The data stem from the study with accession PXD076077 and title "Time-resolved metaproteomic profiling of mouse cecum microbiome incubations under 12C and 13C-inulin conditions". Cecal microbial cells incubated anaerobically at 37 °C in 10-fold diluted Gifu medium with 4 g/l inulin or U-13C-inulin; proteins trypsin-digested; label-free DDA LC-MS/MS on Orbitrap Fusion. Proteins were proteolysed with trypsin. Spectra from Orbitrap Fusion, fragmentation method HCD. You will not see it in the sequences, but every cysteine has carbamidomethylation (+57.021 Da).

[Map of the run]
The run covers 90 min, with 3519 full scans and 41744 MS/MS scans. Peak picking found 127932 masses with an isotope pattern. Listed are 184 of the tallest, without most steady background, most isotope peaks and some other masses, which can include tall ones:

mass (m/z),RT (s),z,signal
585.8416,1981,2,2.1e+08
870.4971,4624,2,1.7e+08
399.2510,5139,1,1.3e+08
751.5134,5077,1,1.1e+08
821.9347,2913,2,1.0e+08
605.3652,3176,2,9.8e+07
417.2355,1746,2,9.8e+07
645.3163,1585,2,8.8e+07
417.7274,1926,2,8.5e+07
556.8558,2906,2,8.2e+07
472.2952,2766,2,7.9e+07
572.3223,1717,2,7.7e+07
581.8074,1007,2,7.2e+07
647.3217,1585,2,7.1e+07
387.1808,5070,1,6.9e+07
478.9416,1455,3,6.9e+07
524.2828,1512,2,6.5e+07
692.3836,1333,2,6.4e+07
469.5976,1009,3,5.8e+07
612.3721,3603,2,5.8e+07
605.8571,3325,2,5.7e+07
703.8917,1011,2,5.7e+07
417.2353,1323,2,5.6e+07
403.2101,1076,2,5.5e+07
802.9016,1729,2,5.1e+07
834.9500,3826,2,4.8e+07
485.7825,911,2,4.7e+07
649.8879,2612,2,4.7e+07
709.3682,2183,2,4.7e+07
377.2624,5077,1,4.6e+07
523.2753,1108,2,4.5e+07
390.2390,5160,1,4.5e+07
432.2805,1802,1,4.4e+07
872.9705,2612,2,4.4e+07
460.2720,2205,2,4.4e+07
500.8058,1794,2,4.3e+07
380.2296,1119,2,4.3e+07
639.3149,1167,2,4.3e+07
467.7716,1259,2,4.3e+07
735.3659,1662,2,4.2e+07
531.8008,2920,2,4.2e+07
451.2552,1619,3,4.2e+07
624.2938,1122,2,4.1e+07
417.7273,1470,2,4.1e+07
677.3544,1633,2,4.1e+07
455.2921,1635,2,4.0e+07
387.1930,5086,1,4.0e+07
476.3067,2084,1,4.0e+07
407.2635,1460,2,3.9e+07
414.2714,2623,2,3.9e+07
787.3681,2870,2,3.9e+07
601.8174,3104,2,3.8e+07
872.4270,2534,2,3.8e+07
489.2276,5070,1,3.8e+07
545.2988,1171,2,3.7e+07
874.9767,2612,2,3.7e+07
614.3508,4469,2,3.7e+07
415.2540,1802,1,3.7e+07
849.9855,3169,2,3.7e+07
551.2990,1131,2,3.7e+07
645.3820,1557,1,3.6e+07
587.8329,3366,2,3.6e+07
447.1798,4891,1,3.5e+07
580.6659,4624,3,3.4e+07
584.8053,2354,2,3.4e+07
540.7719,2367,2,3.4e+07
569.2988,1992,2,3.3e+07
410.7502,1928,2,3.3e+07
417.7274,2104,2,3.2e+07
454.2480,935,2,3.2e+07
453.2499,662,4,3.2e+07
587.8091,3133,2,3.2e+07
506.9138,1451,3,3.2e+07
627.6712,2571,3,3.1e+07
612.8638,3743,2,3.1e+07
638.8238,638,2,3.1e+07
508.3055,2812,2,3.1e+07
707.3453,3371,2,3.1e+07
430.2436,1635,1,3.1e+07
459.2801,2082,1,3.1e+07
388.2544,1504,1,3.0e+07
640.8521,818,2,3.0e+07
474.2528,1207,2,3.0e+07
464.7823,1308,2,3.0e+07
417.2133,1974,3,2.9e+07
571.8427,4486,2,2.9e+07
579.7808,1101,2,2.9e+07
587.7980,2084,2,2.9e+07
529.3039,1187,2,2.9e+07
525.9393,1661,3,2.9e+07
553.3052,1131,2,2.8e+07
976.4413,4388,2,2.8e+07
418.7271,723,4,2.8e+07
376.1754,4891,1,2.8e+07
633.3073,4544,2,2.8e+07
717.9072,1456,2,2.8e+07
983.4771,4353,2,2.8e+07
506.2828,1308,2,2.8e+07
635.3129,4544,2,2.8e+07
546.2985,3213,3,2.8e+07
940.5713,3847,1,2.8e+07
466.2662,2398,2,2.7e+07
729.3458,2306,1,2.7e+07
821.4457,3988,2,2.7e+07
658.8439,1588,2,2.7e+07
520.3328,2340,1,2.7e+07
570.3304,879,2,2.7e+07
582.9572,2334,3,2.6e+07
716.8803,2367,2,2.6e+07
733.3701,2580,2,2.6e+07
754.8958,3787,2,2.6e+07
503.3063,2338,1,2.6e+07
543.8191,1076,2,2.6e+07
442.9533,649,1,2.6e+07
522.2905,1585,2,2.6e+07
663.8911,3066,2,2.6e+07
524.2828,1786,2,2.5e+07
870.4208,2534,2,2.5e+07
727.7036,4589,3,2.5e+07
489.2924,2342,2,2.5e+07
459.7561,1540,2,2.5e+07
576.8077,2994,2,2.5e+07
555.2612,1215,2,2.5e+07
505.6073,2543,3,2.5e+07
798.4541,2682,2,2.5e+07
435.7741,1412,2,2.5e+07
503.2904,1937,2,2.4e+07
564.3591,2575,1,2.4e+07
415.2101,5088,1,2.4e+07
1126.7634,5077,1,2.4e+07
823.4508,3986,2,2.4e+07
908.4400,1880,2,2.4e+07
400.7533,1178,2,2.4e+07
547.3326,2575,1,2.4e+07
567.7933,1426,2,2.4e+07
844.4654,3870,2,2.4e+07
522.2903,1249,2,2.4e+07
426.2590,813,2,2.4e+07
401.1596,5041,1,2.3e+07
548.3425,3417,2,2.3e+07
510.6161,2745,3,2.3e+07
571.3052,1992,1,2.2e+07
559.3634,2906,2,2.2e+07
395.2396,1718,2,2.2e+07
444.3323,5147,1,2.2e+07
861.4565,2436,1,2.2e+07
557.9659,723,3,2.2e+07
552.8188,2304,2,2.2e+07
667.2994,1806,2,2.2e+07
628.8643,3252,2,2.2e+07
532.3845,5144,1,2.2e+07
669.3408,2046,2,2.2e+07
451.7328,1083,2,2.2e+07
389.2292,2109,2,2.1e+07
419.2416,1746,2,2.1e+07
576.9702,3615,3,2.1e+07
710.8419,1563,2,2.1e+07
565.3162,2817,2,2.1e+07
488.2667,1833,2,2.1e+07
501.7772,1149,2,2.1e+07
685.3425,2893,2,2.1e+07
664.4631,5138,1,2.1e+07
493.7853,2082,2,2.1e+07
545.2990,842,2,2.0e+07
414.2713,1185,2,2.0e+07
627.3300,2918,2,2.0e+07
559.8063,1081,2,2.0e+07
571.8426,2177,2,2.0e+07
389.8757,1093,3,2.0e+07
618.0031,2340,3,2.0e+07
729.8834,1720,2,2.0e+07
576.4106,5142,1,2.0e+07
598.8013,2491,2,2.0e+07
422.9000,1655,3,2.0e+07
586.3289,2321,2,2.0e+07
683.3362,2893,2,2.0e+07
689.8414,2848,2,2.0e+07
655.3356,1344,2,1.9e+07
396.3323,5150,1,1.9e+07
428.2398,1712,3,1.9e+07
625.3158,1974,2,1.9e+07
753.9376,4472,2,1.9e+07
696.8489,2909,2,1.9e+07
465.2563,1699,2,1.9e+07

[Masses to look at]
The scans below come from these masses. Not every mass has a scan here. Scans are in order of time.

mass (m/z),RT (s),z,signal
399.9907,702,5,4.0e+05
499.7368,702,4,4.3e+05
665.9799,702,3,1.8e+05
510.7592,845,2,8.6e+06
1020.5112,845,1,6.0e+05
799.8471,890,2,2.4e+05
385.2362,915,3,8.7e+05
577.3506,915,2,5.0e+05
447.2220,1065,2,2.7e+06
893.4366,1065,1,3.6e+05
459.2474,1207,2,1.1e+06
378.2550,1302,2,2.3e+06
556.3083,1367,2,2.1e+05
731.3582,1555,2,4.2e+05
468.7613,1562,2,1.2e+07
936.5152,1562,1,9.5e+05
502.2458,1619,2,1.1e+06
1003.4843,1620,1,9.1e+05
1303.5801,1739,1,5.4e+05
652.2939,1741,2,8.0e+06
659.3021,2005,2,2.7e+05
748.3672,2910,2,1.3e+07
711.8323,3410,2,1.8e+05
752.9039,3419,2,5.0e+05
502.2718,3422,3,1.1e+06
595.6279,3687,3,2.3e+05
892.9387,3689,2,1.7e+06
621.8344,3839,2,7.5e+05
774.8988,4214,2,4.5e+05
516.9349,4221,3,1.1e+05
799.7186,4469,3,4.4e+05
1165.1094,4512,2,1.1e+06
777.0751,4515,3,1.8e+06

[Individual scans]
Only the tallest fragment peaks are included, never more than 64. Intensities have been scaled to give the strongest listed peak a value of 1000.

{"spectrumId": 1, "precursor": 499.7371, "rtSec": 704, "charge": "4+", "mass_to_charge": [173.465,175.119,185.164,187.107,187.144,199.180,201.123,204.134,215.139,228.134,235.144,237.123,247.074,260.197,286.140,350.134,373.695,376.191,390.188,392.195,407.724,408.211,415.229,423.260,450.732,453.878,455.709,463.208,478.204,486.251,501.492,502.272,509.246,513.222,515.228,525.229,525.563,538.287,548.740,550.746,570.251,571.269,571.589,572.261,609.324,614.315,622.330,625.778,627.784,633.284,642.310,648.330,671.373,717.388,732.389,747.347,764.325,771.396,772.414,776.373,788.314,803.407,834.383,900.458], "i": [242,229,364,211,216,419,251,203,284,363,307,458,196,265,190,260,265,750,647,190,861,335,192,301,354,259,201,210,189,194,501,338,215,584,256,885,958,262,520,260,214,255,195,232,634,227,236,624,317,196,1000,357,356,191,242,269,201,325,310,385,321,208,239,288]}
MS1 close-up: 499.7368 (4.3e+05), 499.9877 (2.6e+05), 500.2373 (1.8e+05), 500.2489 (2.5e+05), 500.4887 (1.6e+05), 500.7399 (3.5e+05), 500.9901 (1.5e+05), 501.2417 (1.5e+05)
Peaks accounted for:
y2 260.197
y3 423.260
y4 538.287
y5 609.324
y6^2 373.695
y7 803.407
y8 900.458
y8^2 450.732
y9^2 486.251
b3 408.211
b4 571.269
b4^2 286.140
b5 642.310
b6^2 390.188
b7^2 455.709
b8^2 513.222
b9^2 548.740
b11^2 625.778
b12^3 463.208
b14^3 525.229
a5 614.315
internal-ADY 350.134
internal-PGHAD 478.204
b14^3 M+1 525.563
Likeliest peptide: NRHYAHMDAPGHADYIK - very strong, 99%

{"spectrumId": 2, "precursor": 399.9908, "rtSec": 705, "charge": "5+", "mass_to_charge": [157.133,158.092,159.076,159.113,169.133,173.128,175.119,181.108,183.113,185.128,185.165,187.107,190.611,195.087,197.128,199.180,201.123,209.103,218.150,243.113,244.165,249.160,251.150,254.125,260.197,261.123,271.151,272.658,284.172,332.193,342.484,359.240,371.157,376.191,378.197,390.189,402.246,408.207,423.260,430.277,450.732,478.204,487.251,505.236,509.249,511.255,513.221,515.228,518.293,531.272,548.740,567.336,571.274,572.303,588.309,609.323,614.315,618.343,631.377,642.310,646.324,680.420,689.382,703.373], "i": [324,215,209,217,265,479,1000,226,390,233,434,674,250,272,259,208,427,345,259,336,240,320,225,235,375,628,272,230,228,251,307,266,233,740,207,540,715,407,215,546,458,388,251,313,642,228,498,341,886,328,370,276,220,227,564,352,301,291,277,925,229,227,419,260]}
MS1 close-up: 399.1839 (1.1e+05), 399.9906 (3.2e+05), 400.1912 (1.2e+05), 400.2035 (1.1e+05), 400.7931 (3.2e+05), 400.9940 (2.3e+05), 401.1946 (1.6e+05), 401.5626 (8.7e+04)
The same neutral mass as scan 1, at another charge and at about the same time. Shared peaks include scan 1's b5, b6^2, b8^2, b9^2, y2, y3, y5 and y8^2.
Peaks accounted for:
y2 260.197
y3 423.260
y5 609.323
y8^2 450.732
b2 271.151
b3 408.207
b4 571.274
b5 642.310
b6^2 390.189
b8^2 513.221
b8^3 342.484
b9^2 548.740
b2-NH3 254.125
a5 614.315
internal-PGHAD 478.204
Likeliest peptide: NRHYAHMDAPGHADYIK - very strong, 99%
Another precursor seems to contribute: HNHTATHLLHAALR/4 at m/z 398.72, with y1 175.119, y3 359.240, y4 430.277, y5 567.336, y6 680.420

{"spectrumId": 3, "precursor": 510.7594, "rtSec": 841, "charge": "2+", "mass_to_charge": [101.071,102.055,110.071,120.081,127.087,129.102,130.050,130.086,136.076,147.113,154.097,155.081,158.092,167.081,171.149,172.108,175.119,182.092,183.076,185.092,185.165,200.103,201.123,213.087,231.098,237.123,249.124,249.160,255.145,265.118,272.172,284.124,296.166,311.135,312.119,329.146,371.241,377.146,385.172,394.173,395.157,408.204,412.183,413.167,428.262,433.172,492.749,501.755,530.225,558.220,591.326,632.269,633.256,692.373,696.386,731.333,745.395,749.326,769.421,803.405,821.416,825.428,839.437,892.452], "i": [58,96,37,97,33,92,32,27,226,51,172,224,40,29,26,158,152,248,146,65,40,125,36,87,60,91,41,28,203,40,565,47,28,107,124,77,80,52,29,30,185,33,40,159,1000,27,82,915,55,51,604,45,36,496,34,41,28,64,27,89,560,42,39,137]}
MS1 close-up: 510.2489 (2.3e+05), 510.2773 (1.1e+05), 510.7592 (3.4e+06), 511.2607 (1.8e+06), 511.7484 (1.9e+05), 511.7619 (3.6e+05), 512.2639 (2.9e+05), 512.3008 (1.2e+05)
Peaks accounted for:
y1 175.119
y2 272.172
y3 371.241
y4 428.262
y5 591.326
y5^2 296.166
y6 692.373
y7 821.416
y8 892.452
b2 200.103
b3 329.146
y1-NH3 158.092
y2-NH3 255.145
y7-H2O 803.405
b2-H2O 182.092
b2-NH3 183.076
b3-H2O 311.135
b3-NH3 312.119
b4-H2O 412.183
b4-NH3 413.167
b6-H2O 632.269
b6-NH3 633.256
b7-H2O 731.333
a1 101.071
a2 172.108
precursor-H2O^2 501.755
internal-ET-H2O 213.087
internal-ET 231.098
internal-TY-CO 237.123
internal-TY 265.118
immonium E 102.055
immonium Y 136.076
Likeliest peptide: QAETYGVPR - very strong, 99%

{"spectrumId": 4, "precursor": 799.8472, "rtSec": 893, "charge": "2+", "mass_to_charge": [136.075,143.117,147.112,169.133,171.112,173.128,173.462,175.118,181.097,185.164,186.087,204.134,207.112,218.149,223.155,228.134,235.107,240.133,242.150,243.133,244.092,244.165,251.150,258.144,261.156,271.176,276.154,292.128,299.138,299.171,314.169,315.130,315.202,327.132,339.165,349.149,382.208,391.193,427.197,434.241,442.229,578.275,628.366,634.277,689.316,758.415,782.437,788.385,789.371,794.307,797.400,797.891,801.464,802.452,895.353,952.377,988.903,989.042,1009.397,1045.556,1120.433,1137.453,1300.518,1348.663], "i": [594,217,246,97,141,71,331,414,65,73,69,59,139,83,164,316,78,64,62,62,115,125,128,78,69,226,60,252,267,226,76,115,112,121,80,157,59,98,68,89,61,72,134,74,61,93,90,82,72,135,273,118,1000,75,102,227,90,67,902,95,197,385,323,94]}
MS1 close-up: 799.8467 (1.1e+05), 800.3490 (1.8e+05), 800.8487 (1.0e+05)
Peaks accounted for:
y1 175.118
y3 391.193
y5 634.277
y6 794.307
y7 895.353
y8 952.377
y9 1009.397
y10 1137.453
y11 1300.518
b2 171.112
b3 228.134
b4 299.171
y10-NH3 1120.433
a2 143.117
a4 271.176
internal-QG 186.087
internal-AY-CO 207.112
internal-AY 235.107
internal-IGA 242.150
internal-NE 244.092
internal-YQ 292.128
internal-YQG 349.149
immonium Y 136.075
Likeliest peptide: GIGAYQGGTCNETDR - very strong, 99%

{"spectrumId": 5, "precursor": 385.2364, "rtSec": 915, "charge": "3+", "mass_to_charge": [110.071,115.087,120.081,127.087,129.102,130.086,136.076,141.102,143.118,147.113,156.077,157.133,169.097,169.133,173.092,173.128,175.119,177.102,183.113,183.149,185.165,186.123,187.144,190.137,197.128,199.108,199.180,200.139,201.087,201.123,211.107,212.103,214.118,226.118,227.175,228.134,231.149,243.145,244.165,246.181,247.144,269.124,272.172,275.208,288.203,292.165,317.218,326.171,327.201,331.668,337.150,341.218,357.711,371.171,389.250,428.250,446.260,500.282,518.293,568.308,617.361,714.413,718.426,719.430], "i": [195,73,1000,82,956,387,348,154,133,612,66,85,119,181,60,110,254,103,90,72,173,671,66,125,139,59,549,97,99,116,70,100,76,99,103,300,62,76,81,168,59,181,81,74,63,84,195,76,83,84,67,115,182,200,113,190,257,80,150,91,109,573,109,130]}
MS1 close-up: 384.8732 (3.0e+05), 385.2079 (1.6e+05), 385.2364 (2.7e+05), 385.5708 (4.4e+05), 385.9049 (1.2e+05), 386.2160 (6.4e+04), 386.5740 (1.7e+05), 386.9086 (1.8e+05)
Peaks accounted for:
y1 147.113
y2 275.208
y3 389.250
y4 518.293
y5 617.361
y6 714.413
y6^2 357.711
b2 227.175
b3 341.218
y1-H2O 129.102
y1-NH3 130.086
y4-H2O 500.282
a2 199.180
internal-PVE 326.171
internal-INV 327.201
internal-PVENK 568.308
Likeliest peptide: LINVPVENKK - very strong, 99%

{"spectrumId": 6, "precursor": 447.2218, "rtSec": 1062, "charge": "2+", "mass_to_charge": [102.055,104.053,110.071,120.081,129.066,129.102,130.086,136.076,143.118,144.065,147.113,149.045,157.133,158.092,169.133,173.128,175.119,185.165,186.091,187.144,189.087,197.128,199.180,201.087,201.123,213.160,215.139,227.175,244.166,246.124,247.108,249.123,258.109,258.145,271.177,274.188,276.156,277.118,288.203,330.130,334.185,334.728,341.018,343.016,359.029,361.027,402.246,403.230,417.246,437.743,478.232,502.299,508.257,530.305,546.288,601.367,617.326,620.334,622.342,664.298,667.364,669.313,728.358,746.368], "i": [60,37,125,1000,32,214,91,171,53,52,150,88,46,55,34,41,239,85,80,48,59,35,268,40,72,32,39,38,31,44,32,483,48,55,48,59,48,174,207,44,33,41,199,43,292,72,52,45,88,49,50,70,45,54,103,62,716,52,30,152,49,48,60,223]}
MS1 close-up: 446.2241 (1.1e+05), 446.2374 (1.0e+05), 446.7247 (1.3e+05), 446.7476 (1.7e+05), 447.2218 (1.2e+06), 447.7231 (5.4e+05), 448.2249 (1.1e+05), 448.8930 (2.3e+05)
Peaks accounted for:
y1 175.119
y2 288.203
y3 417.246
y4 546.288
y5 617.326
y6 746.368
b2 277.118
y1-NH3 158.092
y2-NH3 271.177
y6-H2O 728.358
a2 249.123
internal-EA 201.087
internal-EAE 330.130
immonium E 102.055
immonium F 120.081
Likeliest peptide: FEAEEIR - strong, 95%

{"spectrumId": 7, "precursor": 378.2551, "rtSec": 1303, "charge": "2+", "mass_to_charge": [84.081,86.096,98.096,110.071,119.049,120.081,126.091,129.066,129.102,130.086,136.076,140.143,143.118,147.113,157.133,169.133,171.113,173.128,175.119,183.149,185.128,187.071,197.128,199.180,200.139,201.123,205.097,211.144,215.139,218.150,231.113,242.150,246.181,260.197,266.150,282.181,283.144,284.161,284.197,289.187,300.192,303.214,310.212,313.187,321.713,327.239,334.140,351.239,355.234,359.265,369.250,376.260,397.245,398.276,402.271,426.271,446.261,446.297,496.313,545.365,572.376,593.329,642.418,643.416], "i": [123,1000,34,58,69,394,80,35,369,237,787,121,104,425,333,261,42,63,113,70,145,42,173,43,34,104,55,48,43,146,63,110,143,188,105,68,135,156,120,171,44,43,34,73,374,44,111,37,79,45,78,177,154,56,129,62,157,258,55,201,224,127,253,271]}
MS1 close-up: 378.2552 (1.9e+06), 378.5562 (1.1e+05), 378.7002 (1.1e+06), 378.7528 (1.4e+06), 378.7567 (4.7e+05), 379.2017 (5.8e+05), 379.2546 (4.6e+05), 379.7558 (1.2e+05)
Peaks accounted for:
y1 147.113
y2 260.197
y3 359.265
y4 446.297
y5 545.365
y6 642.418
y6^2 321.713
b2 211.144
b3 310.212
b4 397.245
b5 496.313
y1-H2O 129.102
y1-NH3 130.086
y4-NH3^2 215.139
a2 183.149
precursor-H2O^2 369.250
internal-PVS-H2O 266.150
internal-SVL-H2O 282.181
internal-PVS 284.161
internal-SVL 300.192
immonium K-NH3 84.081
immonium L/I 86.096
Likeliest peptide: LPVSVLK - very strong, 99%

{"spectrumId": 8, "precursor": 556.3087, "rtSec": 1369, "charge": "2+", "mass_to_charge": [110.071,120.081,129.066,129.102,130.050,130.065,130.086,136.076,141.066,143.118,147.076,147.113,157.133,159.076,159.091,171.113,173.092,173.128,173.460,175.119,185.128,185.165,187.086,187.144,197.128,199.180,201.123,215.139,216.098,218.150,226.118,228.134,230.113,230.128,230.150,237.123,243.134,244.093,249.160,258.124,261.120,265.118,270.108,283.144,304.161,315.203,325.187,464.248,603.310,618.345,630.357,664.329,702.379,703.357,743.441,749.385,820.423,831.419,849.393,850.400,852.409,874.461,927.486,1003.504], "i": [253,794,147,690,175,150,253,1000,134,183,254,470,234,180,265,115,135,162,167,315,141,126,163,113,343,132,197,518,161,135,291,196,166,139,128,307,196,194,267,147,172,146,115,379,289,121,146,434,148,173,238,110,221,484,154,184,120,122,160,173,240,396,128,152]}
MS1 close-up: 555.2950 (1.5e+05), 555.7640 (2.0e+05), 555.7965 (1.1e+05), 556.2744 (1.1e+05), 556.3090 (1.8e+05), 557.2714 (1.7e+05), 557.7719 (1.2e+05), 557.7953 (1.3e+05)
Peaks accounted for:
y1 175.119
y2 304.161
y5 603.310
y6 702.379
y8 927.486
y8^2 464.248
b2 185.128
a2 157.133
Likeliest peptide: LAPQVIADER - strong, 90%

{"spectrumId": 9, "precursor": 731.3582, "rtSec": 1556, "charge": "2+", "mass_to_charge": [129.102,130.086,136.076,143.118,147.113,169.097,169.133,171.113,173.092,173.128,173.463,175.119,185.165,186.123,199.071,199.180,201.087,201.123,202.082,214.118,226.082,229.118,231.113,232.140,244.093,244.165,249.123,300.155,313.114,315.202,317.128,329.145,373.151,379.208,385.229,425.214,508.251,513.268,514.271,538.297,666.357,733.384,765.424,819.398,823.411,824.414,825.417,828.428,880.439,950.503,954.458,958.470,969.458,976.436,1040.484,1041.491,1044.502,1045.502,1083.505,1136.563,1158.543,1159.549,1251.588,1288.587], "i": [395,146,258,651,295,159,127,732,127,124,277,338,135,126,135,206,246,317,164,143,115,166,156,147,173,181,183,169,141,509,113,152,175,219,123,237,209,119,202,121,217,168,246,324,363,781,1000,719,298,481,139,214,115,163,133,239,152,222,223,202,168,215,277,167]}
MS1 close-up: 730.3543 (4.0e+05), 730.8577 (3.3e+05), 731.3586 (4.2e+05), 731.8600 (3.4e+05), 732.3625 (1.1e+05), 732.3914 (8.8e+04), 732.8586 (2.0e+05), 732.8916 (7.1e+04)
Peaks accounted for:
y1 175.119
y8 969.458
y9 1083.505
b3 379.208
immonium Y 136.076
Likeliest peptide: IQHNIMAMNAYR - very weak, 35%

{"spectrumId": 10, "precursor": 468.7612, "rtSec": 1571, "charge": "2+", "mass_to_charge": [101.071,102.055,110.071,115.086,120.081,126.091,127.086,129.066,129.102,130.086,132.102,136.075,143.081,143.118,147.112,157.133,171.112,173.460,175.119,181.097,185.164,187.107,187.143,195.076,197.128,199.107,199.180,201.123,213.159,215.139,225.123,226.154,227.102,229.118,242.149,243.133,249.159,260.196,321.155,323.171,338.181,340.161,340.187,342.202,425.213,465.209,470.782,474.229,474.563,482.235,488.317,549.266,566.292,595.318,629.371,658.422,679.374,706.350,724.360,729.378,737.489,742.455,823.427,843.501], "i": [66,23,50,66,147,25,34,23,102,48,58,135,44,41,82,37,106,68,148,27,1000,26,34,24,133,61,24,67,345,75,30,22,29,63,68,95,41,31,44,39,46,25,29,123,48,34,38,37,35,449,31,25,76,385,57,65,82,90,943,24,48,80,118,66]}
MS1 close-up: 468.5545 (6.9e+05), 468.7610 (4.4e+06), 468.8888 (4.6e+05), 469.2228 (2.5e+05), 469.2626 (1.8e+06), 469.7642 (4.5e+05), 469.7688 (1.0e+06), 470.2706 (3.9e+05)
Peaks accounted for:
y1 175.119
y2 338.181
y3 425.213
y4 482.235
y5 595.318
y6 724.360
y7 823.427
b2 213.159
b3 342.202
y2-NH3 321.155
y4-NH3 465.209
y6-H2O 706.350
a2 185.164
internal-IG-CO 143.118
internal-IG 171.112
internal-VE-CO 201.123
internal-EI-CO 215.139
internal-EI-H2O 225.123
internal-VE 229.118
internal-EI 243.133
immonium E 102.055
immonium Y 136.075
Likeliest peptide: LVEIGSYR - very strong, 99%

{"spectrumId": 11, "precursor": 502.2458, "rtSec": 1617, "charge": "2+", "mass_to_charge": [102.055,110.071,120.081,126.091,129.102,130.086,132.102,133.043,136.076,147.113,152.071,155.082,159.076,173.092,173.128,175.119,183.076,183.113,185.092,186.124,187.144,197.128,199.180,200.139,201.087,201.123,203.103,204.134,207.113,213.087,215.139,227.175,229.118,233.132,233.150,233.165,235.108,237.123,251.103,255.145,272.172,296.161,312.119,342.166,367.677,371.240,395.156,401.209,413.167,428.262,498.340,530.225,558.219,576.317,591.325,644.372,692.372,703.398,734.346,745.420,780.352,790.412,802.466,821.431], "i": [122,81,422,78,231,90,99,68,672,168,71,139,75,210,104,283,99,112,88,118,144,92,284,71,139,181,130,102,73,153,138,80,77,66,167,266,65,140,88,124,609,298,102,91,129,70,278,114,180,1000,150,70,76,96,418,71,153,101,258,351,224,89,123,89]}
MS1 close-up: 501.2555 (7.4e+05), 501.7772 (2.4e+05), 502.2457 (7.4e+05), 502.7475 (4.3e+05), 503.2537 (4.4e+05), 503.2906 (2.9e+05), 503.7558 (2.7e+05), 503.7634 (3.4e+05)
Relative to scan 3, this peptide measures about 17.03 Da lighter. Recurring here: scan 3's y1, y2, y3, y4, y5 and y6. Moved by the same mass: that scan's b2 to 183.076, b3 to 312.119.
Peaks accounted for:
y1 175.119
y2 272.172
y3 371.240
y4 428.262
y5 591.325
y6 692.372
b2 183.076
b3 312.119
b4 413.167
y2-NH3 255.145
b4-H2O 395.156
b5-H2O 558.219
a2 155.082
internal-AE-CO 173.092
internal-VP 197.128
internal-AE 201.087
immonium E 102.055
immonium Y 136.076
Likeliest peptide: (-17.03)-QAETYGVPR - very strong, 99%

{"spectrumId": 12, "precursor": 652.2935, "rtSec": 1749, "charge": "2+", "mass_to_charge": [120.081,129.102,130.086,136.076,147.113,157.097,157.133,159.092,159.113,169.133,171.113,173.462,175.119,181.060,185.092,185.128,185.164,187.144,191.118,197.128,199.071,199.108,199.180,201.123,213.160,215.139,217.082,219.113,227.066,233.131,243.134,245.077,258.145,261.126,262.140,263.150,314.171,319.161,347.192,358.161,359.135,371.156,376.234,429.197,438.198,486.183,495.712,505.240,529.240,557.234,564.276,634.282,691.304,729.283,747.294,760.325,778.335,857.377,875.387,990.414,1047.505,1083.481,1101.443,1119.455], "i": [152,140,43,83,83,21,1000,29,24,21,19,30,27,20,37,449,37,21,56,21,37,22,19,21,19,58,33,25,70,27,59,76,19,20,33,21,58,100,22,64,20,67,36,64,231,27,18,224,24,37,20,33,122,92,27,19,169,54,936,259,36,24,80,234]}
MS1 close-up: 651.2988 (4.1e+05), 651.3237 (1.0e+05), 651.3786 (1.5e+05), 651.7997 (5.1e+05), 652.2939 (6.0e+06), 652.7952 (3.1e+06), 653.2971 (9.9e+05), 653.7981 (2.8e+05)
Peaks accounted for:
y1 147.113
y2 262.140
y3 319.161
y4 505.240
y5 634.282
y6 691.304
y7 778.335
y8 875.387
y8^2 438.198
y9 990.414
y9^2 495.712
y10 1119.455
b2 185.128
b3 314.171
b4 429.197
y1-H2O 129.102
y1-NH3 130.086
y7-H2O 760.325
y8-H2O 857.377
y10-H2O 1101.443
a2 157.133
internal-PS-CO 157.097
internal-PS 185.092
internal-LE-CO 215.139
internal-ED-CO 217.082
internal-ED-H2O 227.066
internal-LE 243.134
internal-ED 245.077
internal-LED 358.161
internal-WGD 359.135
internal-PSGE 371.156
internal-PSGEW 557.234
immonium W 159.092
Likeliest peptide: ALEDPSGEWGDK - very strong, 99%

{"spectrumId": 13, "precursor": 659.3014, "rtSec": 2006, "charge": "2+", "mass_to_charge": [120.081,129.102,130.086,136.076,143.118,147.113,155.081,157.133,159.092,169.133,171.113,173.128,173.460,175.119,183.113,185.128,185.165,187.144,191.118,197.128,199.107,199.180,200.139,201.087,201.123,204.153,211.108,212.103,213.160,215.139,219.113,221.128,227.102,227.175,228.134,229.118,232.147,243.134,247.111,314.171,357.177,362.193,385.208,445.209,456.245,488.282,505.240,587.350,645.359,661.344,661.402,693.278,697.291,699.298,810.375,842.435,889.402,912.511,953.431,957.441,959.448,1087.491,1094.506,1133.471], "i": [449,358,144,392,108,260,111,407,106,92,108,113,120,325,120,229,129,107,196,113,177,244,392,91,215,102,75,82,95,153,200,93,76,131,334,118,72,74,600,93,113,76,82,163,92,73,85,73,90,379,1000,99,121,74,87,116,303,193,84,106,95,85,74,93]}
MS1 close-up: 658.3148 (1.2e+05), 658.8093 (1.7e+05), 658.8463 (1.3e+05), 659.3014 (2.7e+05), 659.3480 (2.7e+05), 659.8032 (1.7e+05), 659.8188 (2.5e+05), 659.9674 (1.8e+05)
Peaks accounted for:
y1 147.113
y4 505.240
y8 889.402
y8^2 445.209
y10 1133.471
b2 185.128
b3 314.171
y1-H2O 129.102
y1-NH3 130.086
a2 157.133
immonium W 159.092
Likeliest peptide: ALEDPSGE(+14.02)WGDK - very weak, 35%

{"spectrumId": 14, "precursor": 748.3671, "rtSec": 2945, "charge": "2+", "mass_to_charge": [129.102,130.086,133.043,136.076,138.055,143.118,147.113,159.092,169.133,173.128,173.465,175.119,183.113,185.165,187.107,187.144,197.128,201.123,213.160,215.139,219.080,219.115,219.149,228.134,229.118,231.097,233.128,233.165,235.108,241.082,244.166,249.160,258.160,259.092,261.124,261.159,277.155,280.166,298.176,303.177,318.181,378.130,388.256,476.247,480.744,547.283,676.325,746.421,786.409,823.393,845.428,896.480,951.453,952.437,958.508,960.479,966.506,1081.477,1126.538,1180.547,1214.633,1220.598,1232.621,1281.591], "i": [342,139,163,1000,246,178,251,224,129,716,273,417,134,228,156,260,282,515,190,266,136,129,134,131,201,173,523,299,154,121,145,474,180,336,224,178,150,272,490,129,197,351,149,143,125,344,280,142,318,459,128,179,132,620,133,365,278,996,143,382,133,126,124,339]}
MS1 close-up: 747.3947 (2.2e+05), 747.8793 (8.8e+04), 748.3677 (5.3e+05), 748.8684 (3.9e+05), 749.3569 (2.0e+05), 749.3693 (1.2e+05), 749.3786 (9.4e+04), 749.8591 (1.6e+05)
Peaks accounted for:
y1 147.113
y8 845.428
y9 960.479
y9^2 480.744
b2 241.082
b8 823.393
b9 951.453
y1-H2O 129.102
y1-NH3 130.086
y2-NH3 201.123
Likeliest peptide: (-17.03)-QEPVVDATQEPTAK - very weak, 25% / IADLMQFDDKGNK via the M+1 peak - very weak, 10%
The evidence is split between these peptides.

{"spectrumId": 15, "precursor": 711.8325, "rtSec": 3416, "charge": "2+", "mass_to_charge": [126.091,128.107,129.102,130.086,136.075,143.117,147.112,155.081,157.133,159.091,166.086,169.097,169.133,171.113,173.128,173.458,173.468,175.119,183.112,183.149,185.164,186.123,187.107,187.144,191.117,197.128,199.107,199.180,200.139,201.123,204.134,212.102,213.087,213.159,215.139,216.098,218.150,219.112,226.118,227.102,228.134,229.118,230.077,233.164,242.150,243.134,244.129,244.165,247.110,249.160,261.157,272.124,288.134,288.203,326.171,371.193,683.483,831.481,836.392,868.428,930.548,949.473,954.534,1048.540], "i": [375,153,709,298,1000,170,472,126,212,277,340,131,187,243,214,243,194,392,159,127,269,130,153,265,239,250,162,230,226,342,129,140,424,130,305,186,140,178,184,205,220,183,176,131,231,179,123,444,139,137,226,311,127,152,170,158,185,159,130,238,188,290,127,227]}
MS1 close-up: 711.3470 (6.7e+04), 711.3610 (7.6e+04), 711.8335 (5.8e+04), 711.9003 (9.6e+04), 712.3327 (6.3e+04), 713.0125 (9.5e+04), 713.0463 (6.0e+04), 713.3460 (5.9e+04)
Peaks accounted for:
y1 147.112
y2 261.157
y7 868.428
b2 230.077
y1-H2O 129.102
y1-NH3 130.086
y2-NH3 244.129
Likeliest peptide: DNPDITMFDLNK - strong, 90%

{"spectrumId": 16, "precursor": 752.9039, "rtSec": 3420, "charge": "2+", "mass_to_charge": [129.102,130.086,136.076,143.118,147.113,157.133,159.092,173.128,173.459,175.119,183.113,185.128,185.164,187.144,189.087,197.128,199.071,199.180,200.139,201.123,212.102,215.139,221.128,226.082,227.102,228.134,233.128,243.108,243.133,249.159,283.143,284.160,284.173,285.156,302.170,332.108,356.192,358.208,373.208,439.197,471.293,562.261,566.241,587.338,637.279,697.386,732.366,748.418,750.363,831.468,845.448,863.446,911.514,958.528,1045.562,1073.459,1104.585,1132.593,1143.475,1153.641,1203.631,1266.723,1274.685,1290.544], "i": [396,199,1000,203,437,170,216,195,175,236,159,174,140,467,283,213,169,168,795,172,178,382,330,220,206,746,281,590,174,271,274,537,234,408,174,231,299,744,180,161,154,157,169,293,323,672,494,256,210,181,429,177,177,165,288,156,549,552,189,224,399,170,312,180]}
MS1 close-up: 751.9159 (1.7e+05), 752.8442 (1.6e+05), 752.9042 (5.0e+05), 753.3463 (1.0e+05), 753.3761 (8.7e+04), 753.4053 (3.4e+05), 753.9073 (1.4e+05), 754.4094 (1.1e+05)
Peaks accounted for:
y1 147.113
y2 284.173
y4 562.261
y6 732.366
y7 845.448
y8 958.528
y9 1045.562
y10 1132.593
y11 1203.631
b2 189.087
b3 302.170
b4 373.208
y1-H2O 129.102
y1-NH3 130.086
b3-H2O 284.160
immonium Y 136.076
Likeliest peptide: STIASSIIGLYDHK - very strong, 99%

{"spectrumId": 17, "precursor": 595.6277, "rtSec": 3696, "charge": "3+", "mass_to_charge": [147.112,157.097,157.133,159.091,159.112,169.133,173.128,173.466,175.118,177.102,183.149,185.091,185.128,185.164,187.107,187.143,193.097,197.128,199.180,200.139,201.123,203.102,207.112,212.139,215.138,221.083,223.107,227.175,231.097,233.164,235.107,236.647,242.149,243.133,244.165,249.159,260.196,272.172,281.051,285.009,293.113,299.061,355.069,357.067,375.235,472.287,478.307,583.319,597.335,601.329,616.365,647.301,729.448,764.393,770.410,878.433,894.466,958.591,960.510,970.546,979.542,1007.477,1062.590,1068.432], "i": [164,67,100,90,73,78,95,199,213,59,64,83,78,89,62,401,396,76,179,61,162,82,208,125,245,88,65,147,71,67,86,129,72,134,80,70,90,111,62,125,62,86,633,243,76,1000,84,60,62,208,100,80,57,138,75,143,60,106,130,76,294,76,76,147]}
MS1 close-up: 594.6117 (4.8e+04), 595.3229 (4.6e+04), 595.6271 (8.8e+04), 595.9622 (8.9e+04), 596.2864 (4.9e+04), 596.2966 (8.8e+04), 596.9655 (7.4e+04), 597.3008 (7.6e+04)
Peaks accounted for:
y1 175.118
y3 375.235
y4 472.287
y4^2 236.647
y5 601.329
y6 764.393
y7 878.433
y8 1007.477
y5-H2O 583.319
b6-H2O 647.301
a2 193.097
Likeliest peptide: GYTTELLENYEPSLR - very strong, 99%

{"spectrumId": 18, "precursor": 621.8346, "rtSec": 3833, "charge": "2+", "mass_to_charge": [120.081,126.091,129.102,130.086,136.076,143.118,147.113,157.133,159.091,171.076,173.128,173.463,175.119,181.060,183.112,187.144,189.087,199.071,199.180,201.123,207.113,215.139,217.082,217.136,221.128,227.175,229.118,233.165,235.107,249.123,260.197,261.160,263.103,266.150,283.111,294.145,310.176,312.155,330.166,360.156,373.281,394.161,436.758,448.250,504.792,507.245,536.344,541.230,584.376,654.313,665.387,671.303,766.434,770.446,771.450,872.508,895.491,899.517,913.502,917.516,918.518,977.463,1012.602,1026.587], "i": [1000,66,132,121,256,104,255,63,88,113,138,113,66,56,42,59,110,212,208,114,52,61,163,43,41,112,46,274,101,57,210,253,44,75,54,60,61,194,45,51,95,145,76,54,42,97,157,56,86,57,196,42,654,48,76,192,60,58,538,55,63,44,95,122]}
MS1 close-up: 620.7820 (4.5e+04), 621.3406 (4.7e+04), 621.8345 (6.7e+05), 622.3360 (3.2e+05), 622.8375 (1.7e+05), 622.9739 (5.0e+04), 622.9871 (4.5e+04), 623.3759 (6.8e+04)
Peaks accounted for:
y1 147.113
y2 260.197
y3 373.281
y4 536.344
y5 665.387
y6 766.434
y7 913.502
y8 1026.587
b2 217.082
b3 330.166
y1-H2O 129.102
y1-NH3 130.086
y7-H2O 895.491
y7-H2O^2 448.250
y8-H2O^2 504.792
b2-H2O 199.071
b3-H2O 312.155
a2 189.087
internal-SL-CO 173.128
internal-SL-H2O 183.112
internal-II-CO 199.180
internal-SL 201.123
internal-FT-CO 221.128
internal-II 227.175
internal-LF-CO 233.165
internal-FT 249.123
internal-LF 261.160
internal-TEY 394.161
internal-TEYI 507.245
internal-FTEY 541.230
immonium F 120.081
immonium Y 136.076
Likeliest peptide: ESLFTEYIIK - very strong, 99%

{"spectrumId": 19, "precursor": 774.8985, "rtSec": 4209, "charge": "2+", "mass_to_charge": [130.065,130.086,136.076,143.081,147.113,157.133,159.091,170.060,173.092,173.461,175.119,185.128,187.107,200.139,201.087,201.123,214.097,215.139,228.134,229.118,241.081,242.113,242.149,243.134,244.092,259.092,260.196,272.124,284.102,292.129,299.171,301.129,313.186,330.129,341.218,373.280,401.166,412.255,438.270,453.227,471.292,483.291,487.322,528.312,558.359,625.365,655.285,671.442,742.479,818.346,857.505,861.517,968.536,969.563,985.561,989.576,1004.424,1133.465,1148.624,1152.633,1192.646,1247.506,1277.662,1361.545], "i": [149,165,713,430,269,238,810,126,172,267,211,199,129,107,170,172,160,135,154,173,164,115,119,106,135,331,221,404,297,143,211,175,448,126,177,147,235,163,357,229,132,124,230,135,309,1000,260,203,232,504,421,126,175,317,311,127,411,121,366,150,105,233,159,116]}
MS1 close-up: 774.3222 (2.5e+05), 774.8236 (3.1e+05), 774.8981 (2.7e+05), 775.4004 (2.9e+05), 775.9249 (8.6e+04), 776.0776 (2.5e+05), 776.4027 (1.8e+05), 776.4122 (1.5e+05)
Peaks accounted for:
y1 147.113
y2 260.196
y3 373.280
y4 487.322
y5 558.359
y6 671.442
y7 742.479
y8 857.505
y9 985.561
y10 1148.624
y11 1277.662
b2 143.081
b3 272.124
b4 401.166
y1-NH3 130.086
y9-NH3 968.536
internal-LAN 299.171
internal-AEE 330.129
internal-NLL 341.218
internal-LANL 412.255
immonium Y 136.076
Likeliest peptide: AAEEYQDALANLLK - weak, 50% / AAEEYQDALANILK - weak, 50%
The sequence fits with Ile and with Leu.

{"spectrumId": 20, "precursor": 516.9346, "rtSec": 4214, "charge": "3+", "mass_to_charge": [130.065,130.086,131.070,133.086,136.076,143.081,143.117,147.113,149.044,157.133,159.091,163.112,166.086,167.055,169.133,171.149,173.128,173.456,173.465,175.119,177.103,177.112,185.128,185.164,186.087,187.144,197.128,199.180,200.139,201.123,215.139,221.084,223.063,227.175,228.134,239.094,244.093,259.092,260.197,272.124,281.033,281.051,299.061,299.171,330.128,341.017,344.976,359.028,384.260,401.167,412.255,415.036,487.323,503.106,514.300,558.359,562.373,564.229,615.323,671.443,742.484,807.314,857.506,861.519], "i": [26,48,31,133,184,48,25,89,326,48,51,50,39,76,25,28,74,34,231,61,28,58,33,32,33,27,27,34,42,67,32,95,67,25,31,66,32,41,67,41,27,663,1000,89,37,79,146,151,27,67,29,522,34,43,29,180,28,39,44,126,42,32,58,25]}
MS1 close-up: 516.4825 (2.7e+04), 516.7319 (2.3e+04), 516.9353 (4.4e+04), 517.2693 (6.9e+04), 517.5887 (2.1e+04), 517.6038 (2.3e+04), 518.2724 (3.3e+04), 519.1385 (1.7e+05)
Peaks accounted for:
y1 147.113
y2 260.197
y3^2 187.144
y4 487.323
y5 558.359
y6 671.443
y7 742.484
y8 857.506
b2 143.081
b3 272.124
b4 401.167
b5 564.229
b7 807.314
y1-NH3 130.086
immonium Y 136.076
Likeliest peptide: AAEEYQDALANLLK - weak, 50% / AAEEYQDALANILK - weak, 50%
The sequence fits with Ile and with Leu.

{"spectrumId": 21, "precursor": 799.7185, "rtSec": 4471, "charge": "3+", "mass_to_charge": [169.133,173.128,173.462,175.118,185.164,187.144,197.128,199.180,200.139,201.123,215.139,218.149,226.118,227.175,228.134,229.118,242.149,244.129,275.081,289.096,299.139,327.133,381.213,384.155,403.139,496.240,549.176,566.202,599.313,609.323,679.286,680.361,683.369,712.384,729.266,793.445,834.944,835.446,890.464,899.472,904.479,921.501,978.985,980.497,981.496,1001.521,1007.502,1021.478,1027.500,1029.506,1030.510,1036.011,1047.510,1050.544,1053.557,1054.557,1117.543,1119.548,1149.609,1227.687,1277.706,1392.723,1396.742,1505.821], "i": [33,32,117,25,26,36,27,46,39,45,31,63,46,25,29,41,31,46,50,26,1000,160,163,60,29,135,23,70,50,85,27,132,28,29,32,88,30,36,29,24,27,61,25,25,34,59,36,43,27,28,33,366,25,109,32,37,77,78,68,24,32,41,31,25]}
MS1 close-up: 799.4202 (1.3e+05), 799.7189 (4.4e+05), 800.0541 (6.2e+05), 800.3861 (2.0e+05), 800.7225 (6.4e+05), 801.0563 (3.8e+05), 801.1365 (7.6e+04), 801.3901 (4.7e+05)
Peaks accounted for:
y2 218.149
y3 381.213
y4 496.240
y5 609.323
y6 680.361
y7 793.445
y8 921.501
y9 1050.544
y10 1149.609
y11 1277.706
y12 1392.723
y13 1505.821
y14^2 834.944
y16^2 978.985
y17^2 1007.502
y18^2 1036.011
y19^2 1117.543
b2 327.133
b3 384.155
b6 729.266
y2-H2O 200.139
y2-NH3 201.123
y8-NH3 904.479
y15-NH3^2 890.464
y18-NH3^2 1027.500
a2 299.139
internal-ID 229.118
internal-QL 242.149
internal-DK 244.129
internal-GGC 275.081
internal-CQ 289.096
internal-GGCQ 403.139
y14^2 M+1 835.446
Likeliest peptide: YYGGCQYIDKVEQLAIDYAK - very strong, 99%

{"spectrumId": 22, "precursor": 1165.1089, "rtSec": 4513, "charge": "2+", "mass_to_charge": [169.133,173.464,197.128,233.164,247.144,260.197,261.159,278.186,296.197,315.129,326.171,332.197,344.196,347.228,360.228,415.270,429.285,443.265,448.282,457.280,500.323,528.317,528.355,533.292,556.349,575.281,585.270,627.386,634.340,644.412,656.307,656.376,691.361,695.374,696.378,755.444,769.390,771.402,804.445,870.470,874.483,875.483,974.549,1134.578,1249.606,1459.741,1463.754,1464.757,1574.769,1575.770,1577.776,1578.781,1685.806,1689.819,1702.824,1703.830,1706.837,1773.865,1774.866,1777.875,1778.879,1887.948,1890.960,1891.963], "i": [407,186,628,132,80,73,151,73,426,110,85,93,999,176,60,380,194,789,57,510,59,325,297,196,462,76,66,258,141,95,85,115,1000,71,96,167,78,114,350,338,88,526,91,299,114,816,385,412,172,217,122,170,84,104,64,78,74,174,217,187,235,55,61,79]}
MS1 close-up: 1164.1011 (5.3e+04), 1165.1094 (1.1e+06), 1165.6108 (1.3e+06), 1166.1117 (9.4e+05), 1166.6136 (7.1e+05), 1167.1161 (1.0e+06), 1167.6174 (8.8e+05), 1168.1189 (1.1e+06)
Peaks accounted for:
y2 260.197
y3 347.228
y5 533.292
y6 634.340
y7 691.361
y8 804.445
y9 875.483
y10 974.549
y11 1134.578
y12 1249.606
y14 1459.741
y15 1574.769
y16 1702.824
y17 1773.865
b2 197.128
b3 296.197
b4 443.265
b5 556.349
b6 627.386
b7 755.444
b8 870.470
y16-NH3 1685.806
b3-H2O 278.186
a2 169.133
a4 415.270
a5 528.355
internal-FI-CO 233.164
internal-VF 247.144
internal-FI 261.159
internal-AQD 315.129
internal-DPL 326.171
internal-FIA 332.197
internal-PVF 344.196
internal-VFI 360.228
internal-PVFI 457.280
internal-PVFIA 528.317
internal-PLDCV 585.270
internal-PLDCVA 656.307
internal-PVFIAQ 656.376
y15 M+1 1575.770
y16 M+1 1703.830
y17 M+1 1774.866
Likeliest peptide: VPVFIAQDPLDCVAIGTGESLK - very strong, 99%

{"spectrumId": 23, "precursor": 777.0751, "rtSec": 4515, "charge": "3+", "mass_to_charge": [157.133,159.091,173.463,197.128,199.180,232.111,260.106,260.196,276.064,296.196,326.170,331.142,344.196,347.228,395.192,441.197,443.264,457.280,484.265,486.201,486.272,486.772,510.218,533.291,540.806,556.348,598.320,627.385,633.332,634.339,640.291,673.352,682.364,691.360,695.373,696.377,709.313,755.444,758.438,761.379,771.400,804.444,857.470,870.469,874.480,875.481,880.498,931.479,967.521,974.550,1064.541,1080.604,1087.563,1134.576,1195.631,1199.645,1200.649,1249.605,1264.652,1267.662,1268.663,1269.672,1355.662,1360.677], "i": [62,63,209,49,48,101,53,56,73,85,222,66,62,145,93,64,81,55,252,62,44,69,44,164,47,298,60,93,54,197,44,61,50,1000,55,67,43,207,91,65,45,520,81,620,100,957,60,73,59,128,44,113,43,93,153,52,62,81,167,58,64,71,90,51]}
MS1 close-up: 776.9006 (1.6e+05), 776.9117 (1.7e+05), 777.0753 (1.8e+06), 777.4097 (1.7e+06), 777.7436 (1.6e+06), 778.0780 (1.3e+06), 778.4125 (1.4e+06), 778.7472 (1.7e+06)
Same neutral mass as scan 22, at another charge and at about the same time. The peaks in common include scan 22's y5, y6, y7, y8, y9, y10, y11 and y12.
Peaks accounted for:
y2 260.196
y3 347.228
y5 533.291
y6 634.339
y7 691.360
y8 804.444
y9 875.481
y10 974.550
y11 1134.576
y12 1249.605
b2 197.128
b3 296.196
b4 443.264
b5 556.348
b6 627.385
b7 755.444
b8 870.469
b9 967.521
b10 1080.604
b11 1195.631
b12 1355.662
y7-H2O 673.352
y9-H2O 857.470
precursor-NH3^3 771.400
internal-CV-CO 232.111
internal-CV 260.106
internal-DC 276.064
internal-DPL 326.170
internal-CVA 331.142
internal-PVF 344.196
internal-DPLD 441.197
internal-PVFI 457.280
internal-PLDC 486.201
Likeliest peptide: VPVFIAQDPLDCVAIGTGESLK - very strong, 98%

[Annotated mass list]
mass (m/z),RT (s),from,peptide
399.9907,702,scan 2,NRHYAHMDAPGHADYIK
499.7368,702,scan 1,NRHYAHMDAPGHADYIK
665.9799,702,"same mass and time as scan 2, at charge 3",NRHYAHMDAPGHADYIK
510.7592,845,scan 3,QAETYGVPR
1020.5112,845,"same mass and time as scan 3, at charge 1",QAETYGVPR
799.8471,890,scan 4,GIGAYQGGTCNETDR
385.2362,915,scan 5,LINVPVENKK
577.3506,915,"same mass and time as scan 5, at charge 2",LINVPVENKK
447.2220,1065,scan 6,FEAEEIR
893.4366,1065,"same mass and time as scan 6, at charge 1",FEAEEIR
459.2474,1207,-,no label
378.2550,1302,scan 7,LPVSVLK
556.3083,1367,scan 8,LAPQVIADER
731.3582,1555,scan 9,IQHNIMAMNAYR (only a guess)
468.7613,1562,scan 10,LVEIGSYR
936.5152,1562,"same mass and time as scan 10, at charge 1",LVEIGSYR
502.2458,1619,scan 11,(-17.03)-QAETYGVPR
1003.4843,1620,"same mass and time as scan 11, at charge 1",(-17.03)-QAETYGVPR
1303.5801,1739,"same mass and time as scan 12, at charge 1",ALEDPSGEWGDK
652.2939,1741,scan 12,ALEDPSGEWGDK
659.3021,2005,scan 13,ALEDPSGE(+14.02)WGDK (only a guess)
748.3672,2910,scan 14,(-17.03)-QEPVVDATQEPTAK (only a guess)
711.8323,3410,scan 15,DNPDITMFDLNK
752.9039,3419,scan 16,STIASSIIGLYDHK
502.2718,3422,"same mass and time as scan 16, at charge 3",STIASSIIGLYDHK
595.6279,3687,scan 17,GYTTELLENYEPSLR
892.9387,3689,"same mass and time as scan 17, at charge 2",GYTTELLENYEPSLR
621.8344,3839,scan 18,ESLFTEYIIK
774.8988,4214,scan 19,AAEEYQDALANLLK (I or L uncertain)
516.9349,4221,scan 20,AAEEYQDALANLLK (I or L uncertain)
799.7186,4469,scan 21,YYGGCQYIDKVEQLAIDYAK
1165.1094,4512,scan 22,VPVFIAQDPLDCVAIGTGESLK
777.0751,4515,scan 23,VPVFIAQDPLDCVAIGTGESLK